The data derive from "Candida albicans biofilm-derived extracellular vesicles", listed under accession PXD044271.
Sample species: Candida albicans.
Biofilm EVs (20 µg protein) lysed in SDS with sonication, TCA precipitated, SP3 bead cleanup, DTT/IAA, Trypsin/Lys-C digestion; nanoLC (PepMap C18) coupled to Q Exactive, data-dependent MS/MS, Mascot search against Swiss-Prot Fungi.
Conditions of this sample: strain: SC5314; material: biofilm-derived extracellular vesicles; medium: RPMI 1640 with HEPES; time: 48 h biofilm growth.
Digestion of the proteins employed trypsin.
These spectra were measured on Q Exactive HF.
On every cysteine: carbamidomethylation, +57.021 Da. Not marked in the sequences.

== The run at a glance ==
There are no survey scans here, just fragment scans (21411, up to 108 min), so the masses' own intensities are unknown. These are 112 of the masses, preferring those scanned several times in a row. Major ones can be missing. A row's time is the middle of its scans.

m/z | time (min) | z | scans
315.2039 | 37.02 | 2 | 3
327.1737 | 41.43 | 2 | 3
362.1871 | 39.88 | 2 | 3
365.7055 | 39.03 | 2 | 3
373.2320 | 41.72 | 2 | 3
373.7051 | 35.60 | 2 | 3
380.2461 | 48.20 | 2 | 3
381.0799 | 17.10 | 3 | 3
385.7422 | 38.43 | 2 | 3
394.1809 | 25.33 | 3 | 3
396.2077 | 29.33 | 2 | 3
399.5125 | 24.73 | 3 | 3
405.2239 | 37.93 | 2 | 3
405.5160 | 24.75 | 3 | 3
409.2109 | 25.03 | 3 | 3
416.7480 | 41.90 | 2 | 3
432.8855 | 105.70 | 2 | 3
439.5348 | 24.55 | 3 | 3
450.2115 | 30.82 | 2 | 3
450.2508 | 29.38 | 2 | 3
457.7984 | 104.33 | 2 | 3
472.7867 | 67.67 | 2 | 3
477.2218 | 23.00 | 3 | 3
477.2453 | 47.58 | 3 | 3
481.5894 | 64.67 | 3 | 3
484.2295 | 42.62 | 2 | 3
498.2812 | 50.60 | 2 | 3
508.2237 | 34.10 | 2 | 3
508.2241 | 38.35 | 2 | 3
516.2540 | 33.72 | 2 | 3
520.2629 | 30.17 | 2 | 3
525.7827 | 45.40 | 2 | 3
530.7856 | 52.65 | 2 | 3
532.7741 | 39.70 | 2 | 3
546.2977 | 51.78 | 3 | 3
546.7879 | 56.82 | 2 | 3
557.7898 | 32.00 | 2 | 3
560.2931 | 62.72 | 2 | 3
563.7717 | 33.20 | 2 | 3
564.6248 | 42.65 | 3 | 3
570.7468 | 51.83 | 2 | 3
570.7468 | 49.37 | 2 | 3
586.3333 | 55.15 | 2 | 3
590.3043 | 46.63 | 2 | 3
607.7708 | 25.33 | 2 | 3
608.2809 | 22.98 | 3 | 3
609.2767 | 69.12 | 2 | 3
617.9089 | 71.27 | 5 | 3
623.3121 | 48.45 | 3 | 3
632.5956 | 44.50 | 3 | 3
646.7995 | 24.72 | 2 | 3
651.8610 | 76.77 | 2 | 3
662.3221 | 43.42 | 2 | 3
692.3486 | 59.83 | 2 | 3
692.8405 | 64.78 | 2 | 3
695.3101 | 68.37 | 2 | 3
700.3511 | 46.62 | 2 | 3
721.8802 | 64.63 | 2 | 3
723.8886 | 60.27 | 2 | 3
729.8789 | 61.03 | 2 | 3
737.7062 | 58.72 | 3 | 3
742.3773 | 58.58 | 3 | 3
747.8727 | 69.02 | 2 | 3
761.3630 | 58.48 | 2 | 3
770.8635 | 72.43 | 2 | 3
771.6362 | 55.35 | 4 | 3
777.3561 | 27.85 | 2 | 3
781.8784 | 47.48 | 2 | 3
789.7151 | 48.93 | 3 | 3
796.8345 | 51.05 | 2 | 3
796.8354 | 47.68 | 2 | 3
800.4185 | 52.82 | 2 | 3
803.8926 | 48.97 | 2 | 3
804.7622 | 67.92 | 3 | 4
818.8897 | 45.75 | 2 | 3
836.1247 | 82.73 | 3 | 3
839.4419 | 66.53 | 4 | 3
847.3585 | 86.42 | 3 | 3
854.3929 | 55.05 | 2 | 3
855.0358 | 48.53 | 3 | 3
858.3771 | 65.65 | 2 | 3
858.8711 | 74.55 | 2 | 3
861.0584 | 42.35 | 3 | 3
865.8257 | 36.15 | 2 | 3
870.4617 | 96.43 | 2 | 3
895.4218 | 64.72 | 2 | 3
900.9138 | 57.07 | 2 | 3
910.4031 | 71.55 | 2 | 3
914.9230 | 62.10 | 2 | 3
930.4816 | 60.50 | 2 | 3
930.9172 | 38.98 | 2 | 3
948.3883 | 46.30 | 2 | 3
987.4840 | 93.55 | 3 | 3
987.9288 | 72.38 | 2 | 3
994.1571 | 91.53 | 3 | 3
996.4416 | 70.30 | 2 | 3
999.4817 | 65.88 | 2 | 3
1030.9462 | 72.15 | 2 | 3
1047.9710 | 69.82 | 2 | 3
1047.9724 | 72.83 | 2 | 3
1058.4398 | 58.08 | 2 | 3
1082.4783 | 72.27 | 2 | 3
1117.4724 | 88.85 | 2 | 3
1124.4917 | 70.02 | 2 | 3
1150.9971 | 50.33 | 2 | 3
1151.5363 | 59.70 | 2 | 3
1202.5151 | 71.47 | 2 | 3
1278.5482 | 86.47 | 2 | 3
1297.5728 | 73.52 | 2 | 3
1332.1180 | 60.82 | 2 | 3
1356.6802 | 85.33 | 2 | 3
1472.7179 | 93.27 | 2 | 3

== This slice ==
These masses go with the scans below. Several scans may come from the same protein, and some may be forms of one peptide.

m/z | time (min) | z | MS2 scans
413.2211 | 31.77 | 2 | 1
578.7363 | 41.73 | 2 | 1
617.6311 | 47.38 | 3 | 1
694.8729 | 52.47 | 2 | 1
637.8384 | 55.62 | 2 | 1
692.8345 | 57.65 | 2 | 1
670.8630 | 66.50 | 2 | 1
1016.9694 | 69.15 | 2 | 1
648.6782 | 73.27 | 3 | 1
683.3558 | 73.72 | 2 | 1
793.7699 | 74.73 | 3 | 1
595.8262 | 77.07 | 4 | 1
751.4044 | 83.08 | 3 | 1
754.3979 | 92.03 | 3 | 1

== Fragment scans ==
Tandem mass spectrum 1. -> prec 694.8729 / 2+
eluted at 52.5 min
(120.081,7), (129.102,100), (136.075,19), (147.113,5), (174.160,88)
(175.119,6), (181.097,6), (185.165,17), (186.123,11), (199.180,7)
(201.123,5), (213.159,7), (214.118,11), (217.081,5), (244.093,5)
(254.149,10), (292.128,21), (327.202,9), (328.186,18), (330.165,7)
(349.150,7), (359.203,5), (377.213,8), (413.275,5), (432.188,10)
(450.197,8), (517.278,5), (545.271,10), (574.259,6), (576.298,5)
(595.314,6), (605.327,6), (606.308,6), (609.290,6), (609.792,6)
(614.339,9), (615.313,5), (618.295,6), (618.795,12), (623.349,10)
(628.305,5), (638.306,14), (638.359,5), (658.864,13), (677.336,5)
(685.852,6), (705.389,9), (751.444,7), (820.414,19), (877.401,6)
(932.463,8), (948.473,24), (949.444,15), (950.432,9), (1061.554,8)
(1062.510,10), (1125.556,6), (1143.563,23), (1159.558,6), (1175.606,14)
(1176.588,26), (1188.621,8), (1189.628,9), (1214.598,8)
Top candidate: VLDLQDNTITTR
Estimated probability: 99%
Identified fragments: y(10) = 1176.588; y(8) = 948.473; y(7) = 820.414; b(3) = 328.186; a(2) = 185.165; y(6) = 705.389; y(3) = 377.213; y(9) = 1061.554; b(2) = 213.159; y(10)-NH3 = 1159.558; y(1) = 175.119; y(3)-H2O = 359.203

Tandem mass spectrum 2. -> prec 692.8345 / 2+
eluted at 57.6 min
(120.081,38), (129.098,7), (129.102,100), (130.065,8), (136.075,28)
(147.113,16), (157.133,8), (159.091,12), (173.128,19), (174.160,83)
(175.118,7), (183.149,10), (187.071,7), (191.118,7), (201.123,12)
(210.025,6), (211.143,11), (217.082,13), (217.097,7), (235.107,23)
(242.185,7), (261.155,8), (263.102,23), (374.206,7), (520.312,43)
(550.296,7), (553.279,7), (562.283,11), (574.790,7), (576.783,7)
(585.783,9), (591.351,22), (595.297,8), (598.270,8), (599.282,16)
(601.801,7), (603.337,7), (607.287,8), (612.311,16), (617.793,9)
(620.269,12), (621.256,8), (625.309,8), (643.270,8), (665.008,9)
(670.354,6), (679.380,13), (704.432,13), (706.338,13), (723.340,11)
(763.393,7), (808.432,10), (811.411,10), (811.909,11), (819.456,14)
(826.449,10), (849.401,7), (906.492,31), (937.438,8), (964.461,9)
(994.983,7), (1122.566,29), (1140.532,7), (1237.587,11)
Top candidate: FDSESDIAPYIK
Estimated probability: 99%
Identified fragments: y(1)-H2O = 129.102; y(4) = 520.312; Imm-F = 120.081; y(8) = 906.492; y(10) = 1122.566; Imm-Y = 136.075; a(2) = 235.107; b(2) = 263.102; y(5) = 591.351; y(1) = 147.113; y(7) = 819.456; y(6) = 704.432; y(11) = 1237.587; PYI internal = 374.206; y(2)-H2O = 242.185

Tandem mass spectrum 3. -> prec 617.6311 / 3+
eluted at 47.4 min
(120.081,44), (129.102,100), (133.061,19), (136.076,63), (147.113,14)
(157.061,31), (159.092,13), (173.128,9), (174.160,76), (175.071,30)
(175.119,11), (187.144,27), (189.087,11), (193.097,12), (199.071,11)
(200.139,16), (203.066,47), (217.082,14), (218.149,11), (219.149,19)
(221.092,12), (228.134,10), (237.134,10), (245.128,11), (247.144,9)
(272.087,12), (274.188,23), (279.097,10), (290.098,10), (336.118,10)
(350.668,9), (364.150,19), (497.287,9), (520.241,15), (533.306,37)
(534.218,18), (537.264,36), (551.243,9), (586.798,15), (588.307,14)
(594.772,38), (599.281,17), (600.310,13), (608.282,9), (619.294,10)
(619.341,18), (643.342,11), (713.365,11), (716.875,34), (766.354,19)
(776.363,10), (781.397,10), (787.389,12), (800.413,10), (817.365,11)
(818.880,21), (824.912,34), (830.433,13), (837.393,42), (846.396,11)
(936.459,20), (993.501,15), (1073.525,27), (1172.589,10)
Top candidate: SDSEFIVHVASSETTNK
Estimated probability: 99%
Identified fragments: y(1)-H2O = 129.102; b(2) = 203.066; Imm-F = 120.081; y(8) = 837.393; y(10)^2 = 537.264; y(13)^2 = 716.875; y(15)^2 = 824.912; a(2) = 175.071; y(10) = 1073.525; y(9) = 936.459; y(7) = 766.354; SEF internal = 364.150; y(11)^2 = 586.798; y(1) = 147.113; b(3)-H2O = 272.087; y(12)^2 = 643.342; y(11) = 1172.589; y(14)^2 = 781.397; b(3) = 290.098; FIVH internal = 497.287

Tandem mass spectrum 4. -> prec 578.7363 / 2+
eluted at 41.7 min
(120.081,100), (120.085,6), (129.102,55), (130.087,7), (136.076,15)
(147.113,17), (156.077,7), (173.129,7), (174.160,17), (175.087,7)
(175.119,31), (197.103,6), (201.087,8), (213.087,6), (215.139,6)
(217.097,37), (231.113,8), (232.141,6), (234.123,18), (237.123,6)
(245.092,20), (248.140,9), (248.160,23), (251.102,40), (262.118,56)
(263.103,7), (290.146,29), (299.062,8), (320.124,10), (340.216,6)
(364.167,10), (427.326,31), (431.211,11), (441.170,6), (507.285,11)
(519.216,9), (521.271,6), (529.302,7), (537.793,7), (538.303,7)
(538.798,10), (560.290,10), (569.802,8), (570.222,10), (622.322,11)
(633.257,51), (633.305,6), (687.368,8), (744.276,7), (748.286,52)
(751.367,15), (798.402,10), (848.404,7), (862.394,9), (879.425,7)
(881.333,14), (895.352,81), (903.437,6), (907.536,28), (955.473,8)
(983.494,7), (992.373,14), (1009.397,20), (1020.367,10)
Top candidate: FNFDNNDDR
Estimated probability: 99%
Identified fragments: Imm-F = 120.081; y(7) = 895.352; b(2) = 262.118; y(6) = 748.286; y(5) = 633.257; y(1) = 175.119; y(2) = 290.146; b(2)-NH3 = 245.092; y(8) = 1009.397; a(2) = 234.123; y(8)-NH3 = 992.373; parent-NH3^2 = 570.222; y(4) = 519.216; FD internal = 263.103

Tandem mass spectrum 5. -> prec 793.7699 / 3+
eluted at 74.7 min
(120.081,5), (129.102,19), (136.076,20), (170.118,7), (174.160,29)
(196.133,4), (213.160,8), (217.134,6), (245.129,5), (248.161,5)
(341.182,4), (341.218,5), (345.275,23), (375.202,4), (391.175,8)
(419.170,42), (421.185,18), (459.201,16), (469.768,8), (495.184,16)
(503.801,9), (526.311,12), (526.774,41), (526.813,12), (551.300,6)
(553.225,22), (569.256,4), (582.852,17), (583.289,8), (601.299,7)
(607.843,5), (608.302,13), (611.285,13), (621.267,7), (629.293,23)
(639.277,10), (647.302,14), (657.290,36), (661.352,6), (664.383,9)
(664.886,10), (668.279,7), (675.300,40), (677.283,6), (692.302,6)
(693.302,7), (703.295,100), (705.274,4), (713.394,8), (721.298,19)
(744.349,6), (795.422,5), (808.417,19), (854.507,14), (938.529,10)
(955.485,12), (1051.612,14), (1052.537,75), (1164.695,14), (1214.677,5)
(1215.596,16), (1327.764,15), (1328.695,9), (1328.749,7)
Top candidate: KKPDLENLLLYPFFNDAITK
Estimated probability: 90%
Identified fragments: y(9) = 1052.537; y(9)^2 = 526.774; Imm-Y = 136.076; y(7) = 808.417; b(2)^2 = 129.102; b(10)^2 = 582.852; y(10) = 1215.596; b(11) = 1327.764; b(10) = 1164.695; b(9) = 1051.612; y(10)^2 = 608.302; b(9)^2 isotope = 526.813; b(9)^2 = 526.311; y(8) = 955.485; b(11)^2 isotope = 664.886; b(8) = 938.529; y(11) = 1328.695; b(11)^2 = 664.383; b(8)^2 = 469.768; PFFND internal = 621.267; y(6) = 661.352; PFFNDA internal = 692.302; NLL internal = 341.218; Imm-F = 120.081; y(2) = 248.161; PDLEN internal = 569.256; KPD internal = 341.182

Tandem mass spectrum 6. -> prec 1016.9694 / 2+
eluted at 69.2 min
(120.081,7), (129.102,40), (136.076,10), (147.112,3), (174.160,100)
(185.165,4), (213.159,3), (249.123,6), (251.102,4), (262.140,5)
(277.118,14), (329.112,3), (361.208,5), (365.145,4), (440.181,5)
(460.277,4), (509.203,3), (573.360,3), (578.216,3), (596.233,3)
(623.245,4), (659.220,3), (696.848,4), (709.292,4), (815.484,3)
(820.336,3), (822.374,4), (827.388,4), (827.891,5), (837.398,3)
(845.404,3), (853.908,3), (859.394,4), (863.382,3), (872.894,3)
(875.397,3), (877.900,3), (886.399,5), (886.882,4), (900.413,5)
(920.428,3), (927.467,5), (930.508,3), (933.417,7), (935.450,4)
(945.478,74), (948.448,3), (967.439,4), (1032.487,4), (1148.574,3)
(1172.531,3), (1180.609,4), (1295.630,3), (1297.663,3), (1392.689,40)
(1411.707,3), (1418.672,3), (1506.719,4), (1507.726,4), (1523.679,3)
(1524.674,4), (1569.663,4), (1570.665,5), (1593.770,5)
Top candidate: FEYSNPDYSDLEIVVDK
Estimated probability: 99%
Identified fragments: y(12) = 1392.689; y(1)-H2O = 129.102; b(2) = 277.118; Imm-Y = 136.076; Imm-F = 120.081; a(2) = 249.123; y(3) = 361.208; y(14) = 1593.770; b(3) = 440.181; y(2) = 262.140; y(12)^2 = 696.848; b(5)-H2O = 623.245; y(4) = 460.277; y(13) isotope = 1507.726; y(13) = 1506.719; YSN internal = 365.145; y(10) = 1180.609; b(4)-H2O = 509.203; y(1) = 147.112; y(11) = 1295.630; y(7) = 815.484; y(5) = 573.360; y(8) = 930.508

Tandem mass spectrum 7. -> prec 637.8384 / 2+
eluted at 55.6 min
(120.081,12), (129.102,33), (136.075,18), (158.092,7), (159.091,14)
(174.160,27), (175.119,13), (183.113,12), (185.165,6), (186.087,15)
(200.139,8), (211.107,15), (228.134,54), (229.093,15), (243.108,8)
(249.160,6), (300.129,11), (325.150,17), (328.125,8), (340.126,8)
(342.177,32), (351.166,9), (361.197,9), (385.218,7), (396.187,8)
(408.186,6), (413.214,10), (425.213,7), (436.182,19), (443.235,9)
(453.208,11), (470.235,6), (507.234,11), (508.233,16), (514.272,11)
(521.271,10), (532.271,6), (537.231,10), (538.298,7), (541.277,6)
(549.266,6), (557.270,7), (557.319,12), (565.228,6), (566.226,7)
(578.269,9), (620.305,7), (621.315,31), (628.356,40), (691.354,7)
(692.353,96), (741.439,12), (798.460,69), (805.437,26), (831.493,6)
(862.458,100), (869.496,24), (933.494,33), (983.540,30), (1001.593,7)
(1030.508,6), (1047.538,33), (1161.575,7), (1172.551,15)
Top candidate: LNNAGIALM[Oxidation]WR
Estimated probability: 99%
Identified fragments: y(7) = 862.458; y(5) = 692.353; y(7)-CH4SO = 798.460; b(2) = 228.134; y(5)-CH4SO = 628.356; y(9) = 1047.538; y(8) = 933.494; b(3) = 342.177; y(4) = 621.315; y(9)-CH4SO = 983.540; y(6) = 805.437; y(8)-CH4SO = 869.496; b(3)-NH3 = 325.150; y(3) = 508.233; NN internal = 229.093; b(2)-NH3 = 211.107; NA internal = 186.087; Imm-W = 159.091; y(1) = 175.119; y(6)-CH4SO = 741.439; y(4)-CH4SO = 557.319; b(5)-NH3 = 453.208; NNA internal = 300.129; b(4) = 413.214; y(2) = 361.197; NAG internal = 243.108; a(2) = 200.139; b(4)-NH3 = 396.187; y(10) = 1161.575; y(1)-NH3 = 158.092; a(4) = 385.218; y(9)-NH3 = 1030.508; b(5) = 470.235

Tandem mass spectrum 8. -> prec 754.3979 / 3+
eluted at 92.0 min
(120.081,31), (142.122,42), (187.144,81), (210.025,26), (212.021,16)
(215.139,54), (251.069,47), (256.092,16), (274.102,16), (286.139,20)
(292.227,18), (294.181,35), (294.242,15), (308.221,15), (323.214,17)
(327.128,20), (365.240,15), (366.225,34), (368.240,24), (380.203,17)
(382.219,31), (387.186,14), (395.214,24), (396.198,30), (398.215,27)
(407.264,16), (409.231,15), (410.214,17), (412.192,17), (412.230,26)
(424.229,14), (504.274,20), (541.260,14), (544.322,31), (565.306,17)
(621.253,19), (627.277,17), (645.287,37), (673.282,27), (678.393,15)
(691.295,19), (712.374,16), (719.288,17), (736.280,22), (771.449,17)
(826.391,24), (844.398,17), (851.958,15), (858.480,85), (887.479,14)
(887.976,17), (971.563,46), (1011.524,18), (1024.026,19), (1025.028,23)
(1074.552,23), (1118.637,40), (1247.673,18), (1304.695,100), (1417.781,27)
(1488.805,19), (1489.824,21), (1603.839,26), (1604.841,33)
Top candidate: LTDGTAVDALGEFLSNLHIFK
Estimated probability: 99%
Identified fragments: y(11) = 1304.695; y(7) = 858.480; a(2) = 187.144; b(2) = 215.139; y(8) = 971.563; y(9) = 1118.637; y(2) = 294.181; y(14) isotope = 1604.841; Imm-F = 120.081; y(4) = 544.322; HIF internal = 398.215; y(12) = 1417.781; y(14) = 1603.839; b(9)-H2O = 826.391; y(20)^2 = 1074.552; AVD internal = 286.139; y(19)^2 = 1024.026; y(13) = 1488.805; y(10) = 1247.673; b(9) = 844.398; y(6) = 771.449; y(16)^2 isotope = 887.976; TDG internal = 274.102; y(3) = 407.264; TDG-H2O internal = 256.092; y(15)^2 = 851.958; b(4) = 387.186; b(6)-H2O = 541.260; y(16)^2 = 887.479

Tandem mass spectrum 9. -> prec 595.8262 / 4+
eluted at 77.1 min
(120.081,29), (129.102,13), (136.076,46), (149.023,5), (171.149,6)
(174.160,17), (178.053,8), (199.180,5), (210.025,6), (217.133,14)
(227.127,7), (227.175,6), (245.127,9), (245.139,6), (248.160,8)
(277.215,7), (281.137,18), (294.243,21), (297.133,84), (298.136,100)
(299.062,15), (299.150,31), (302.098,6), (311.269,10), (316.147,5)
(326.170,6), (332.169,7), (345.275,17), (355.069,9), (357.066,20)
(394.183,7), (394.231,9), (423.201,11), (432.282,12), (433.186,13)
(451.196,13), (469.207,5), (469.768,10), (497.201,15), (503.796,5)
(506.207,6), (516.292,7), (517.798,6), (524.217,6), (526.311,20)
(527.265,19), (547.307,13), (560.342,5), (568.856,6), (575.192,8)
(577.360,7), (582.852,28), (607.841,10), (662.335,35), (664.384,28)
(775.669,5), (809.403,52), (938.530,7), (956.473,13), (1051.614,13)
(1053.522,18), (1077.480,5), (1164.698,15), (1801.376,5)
Compared with scan 5, this peptide measures about 0.99 Da heavier. Shared peaks include that scan's b(8), b(8)^2, b(9), b(9)^2, b(10), b(10)^2, b(11)^2 and y(2). Shifted by that mass, divided by the ion's charge: scan 5's y(6) to 662.335, y(7) to 809.403, y(8) to 956.473, y(9) to 1053.522, y(9)^2 to 527.265.
Top candidate: KKPDLENLLLYPFFN[Deamidated]DAITK
Estimated probability: 99%
Identified fragments: y(7) = 809.403; Imm-Y = 136.076; y(6) = 662.335; Imm-F = 120.081; b(10)^2 = 582.852; b(11)^2 = 664.384; b(9)^2 = 526.311; y(9)^2 = 527.265; y(9) = 1053.522; b(10) = 1164.698; b(2)^2 = 129.102; b(9) = 1051.614; y(8) = 956.473; y(5) = 547.307; y(4) = 432.282; b(8)^2 = 469.768; y(2) = 248.160; b(8) = 938.530; N[Deamidated]DA internal = 302.098; b(9)-NH3^2 = 517.798; PDL internal = 326.170

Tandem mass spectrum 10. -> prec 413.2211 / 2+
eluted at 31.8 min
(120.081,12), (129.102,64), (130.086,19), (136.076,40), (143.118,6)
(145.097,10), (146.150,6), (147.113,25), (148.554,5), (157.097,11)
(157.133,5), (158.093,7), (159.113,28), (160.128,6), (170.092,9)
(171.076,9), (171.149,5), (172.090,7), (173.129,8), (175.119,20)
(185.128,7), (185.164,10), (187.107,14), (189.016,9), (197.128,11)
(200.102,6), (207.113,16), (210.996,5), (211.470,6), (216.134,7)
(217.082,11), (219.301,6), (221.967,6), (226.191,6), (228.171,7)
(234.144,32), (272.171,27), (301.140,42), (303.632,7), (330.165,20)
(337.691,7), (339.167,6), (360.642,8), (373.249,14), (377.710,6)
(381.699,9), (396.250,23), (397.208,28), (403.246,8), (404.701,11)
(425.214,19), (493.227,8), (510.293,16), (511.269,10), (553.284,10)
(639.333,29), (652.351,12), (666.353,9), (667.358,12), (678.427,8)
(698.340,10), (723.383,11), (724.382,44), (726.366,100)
Top candidate: VSELYSK
Estimated probability: 99%
Identified fragments: y(6) = 726.366; y(1)-H2O = 129.102; Imm-Y = 136.076; y(2) = 234.144; y(5) = 639.333; a(2) = 159.113; y(3) = 397.208; y(1) = 147.113; SEL internal = 330.165; y(1)-NH3 = 130.086; y(4) = 510.293; b(2) = 187.107; SELY internal = 493.227; y(2)-H2O = 216.134

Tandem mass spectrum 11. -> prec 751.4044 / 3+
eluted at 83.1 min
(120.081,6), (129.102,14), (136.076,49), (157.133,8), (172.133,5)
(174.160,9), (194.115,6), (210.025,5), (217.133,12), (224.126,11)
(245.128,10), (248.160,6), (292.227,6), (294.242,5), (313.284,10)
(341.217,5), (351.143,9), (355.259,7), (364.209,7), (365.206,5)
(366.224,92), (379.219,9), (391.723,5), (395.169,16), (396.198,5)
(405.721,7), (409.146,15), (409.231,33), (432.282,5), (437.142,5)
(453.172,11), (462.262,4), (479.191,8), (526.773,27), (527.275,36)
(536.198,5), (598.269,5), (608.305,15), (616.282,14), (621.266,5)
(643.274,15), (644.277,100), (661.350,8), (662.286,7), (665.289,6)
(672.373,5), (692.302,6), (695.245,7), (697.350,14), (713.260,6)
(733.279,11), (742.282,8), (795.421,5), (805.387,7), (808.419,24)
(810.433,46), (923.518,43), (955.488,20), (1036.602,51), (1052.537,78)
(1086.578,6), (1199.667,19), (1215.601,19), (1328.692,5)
Top candidate: KPDLENLLLYPFFNDAITK picked at isotope +1
Estimated probability: 99%
Identified fragments: y(9) = 1052.537; b(9) = 1036.602; Imm-Y = 136.076; b(7) = 810.433; b(8) = 923.518; y(9)^2 isotope = 527.275; y(9)^2 = 526.773; y(7) = 808.419; y(8) = 955.488; b(10) = 1199.667; y(10) = 1215.601; y(10)^2 = 608.305; b(6) = 697.350; y(1)-H2O = 129.102; PF-CO internal = 217.133; PF internal = 245.128; y(6) = 661.350; b(7)^2 = 405.721; Imm-F = 120.081; PFFNDA internal = 692.302; y(2) = 248.160; y(11) = 1328.692; NLL internal = 341.217; y(4) = 432.282; y(7)-NH3^2 = 396.198; PFFND internal = 621.266; b(8)^2 = 462.262

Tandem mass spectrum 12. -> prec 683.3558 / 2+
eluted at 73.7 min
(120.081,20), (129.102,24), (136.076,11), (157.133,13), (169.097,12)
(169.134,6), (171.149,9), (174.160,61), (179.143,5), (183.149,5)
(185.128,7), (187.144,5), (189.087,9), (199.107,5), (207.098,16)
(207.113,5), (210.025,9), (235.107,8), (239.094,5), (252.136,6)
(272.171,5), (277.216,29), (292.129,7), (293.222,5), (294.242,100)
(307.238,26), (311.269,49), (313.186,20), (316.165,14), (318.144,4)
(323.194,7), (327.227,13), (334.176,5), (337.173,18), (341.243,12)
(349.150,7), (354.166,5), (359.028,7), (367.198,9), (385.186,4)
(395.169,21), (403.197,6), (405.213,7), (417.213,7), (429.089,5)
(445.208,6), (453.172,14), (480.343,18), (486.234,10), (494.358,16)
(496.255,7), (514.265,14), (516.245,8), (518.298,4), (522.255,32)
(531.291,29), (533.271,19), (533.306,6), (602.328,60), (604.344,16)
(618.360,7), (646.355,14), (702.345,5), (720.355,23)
Top candidate: AIQYGIPTPAFST
Estimated probability: 99%
Identified fragments: y(5) = 522.255; y(7) = 720.355; b(3) = 313.186; Imm-F = 120.081; b(5) = 533.271; y(2) = 207.098; PTPAF internal = 514.265; b(6) = 646.355; PAF internal = 316.165; a(2) = 157.133; Imm-Y = 136.076; PTPA internal = 367.198; y(2)-H2O = 189.087; b(5)-NH3 = 516.245; b(2) = 185.128; TPAF internal = 417.213; a(6) = 618.360; IQY internal = 405.213; QYG internal = 349.150; PAFS internal = 403.197; YGI internal = 334.176; y(3) = 354.166; y(7)-H2O = 702.345

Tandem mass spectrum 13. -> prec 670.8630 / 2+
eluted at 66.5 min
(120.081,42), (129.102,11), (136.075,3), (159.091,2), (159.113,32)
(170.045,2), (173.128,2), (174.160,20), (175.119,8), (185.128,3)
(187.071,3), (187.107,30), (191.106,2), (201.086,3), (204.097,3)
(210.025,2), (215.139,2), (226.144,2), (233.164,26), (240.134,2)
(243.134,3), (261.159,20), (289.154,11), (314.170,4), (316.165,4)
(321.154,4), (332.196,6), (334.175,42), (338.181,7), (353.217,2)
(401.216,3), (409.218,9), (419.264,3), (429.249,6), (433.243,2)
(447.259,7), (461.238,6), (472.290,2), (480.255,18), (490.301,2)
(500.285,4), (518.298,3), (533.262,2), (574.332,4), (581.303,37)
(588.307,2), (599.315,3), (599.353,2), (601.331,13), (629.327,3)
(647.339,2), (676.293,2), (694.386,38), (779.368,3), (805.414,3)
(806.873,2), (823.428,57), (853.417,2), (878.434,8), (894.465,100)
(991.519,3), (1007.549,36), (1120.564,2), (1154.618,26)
Top candidate: SVFLAEITAAYR
Estimated probability: 99%
Identified fragments: y(8) = 894.465; y(7) = 823.428; Imm-F = 120.081; b(3) = 334.175; y(6) = 694.386; y(5) = 581.303; y(9) = 1007.549; a(2) = 159.113; b(2) = 187.107; FL-CO internal = 233.164; y(10) = 1154.618; FL internal = 261.159; y(4) = 480.255; y(3) = 409.218; y(1) = 175.119; b(4) = 447.259; y(2) = 338.181; FLAE internal = 461.238; b(4)-H2O = 429.249; FLA internal = 332.196; b(5)-H2O = 500.285; b(3)-H2O = 316.165; LAE internal = 314.170; y(2)-NH3 = 321.154; Imm-Y = 136.075; AE internal = 201.086; y(7)-H2O = 805.414; a(4) = 419.264; EI internal = 243.134; b(6)-H2O = 629.327; LA internal = 185.128; b(5) = 518.298; b(6) = 647.339; IT internal = 215.139; a(5) = 490.301

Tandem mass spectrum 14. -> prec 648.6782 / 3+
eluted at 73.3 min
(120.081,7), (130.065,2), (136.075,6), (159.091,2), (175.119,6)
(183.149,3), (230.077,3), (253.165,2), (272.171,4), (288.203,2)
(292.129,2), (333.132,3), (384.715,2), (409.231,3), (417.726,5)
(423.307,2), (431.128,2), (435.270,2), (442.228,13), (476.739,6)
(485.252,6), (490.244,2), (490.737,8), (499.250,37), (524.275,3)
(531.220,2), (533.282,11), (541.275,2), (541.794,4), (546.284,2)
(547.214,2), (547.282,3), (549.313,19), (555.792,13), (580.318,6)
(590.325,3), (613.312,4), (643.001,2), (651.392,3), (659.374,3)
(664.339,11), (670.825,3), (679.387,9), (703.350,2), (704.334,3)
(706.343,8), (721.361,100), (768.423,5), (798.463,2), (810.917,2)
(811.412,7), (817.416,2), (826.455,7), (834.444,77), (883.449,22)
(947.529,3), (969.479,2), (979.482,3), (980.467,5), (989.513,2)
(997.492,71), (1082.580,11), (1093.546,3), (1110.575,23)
Top candidate: none found

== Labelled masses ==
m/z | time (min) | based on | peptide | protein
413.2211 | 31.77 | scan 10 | VSELYSK | Dipeptidyl peptidase 3 (A0A1D8PQB4)
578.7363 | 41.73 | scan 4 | FNFDNNDDR | Dipeptidyl peptidase 3 (A0A1D8PQB4)
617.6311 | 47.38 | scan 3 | SDSEFIVHVASSETTNK | Dipeptidyl peptidase 3 (A0A1D8PQB4)
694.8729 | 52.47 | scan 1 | VLDLQDNTITTR | RNA1
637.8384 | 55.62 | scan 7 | LNNAGIALM[Oxidation]WR | DOR14
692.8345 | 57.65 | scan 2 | FDSESDIAPYIK | RNA1
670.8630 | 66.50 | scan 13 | SVFLAEITAAYR | DOR14
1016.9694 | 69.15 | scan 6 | FEYSNPDYSDLEIVVDK | Dipeptidyl peptidase 3 (A0A1D8PQB4)
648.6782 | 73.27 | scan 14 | unknown | -
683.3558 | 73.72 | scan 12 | AIQYGIPTPAFST | DOR14
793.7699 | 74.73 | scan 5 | KKPDLENLLLYPFFNDAITK | DOR14
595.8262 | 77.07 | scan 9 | KKPDLENLLLYPFFN[Deamidated]DAITK | DOR14
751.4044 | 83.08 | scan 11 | KPDLENLLLYPFFNDAITK picked at isotope +1 | DOR14
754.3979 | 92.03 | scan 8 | LTDGTAVDALGEFLSNLHIFK | Dipeptidyl peptidase 3 (A0A1D8PQB4)

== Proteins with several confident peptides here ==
- Scans 1 and 2: 2 peptides of GTPase-activating protein (RNA1, A0A1D8PJD7). These scans cover residues 25-36 and 231-242 of its 414 residues.
- Scans 3, 4, 6, 8 and 10: 5 peptides of Dipeptidyl peptidase 3 (CAALFM_C603960WA, A0A1D8PQB4). These scans cover residues 147-153, 212-228, 473-481, 587-603 and 606-626 of its 700 residues.
- Scans 5, 7, 9, 11, 12 and 13: 5 peptides of 6-phosphogluconate dehydrogenase, decarboxylating (DOR14, O13287). These scans cover residues 380-390, 397-428 and 440-452 of its 517 residues.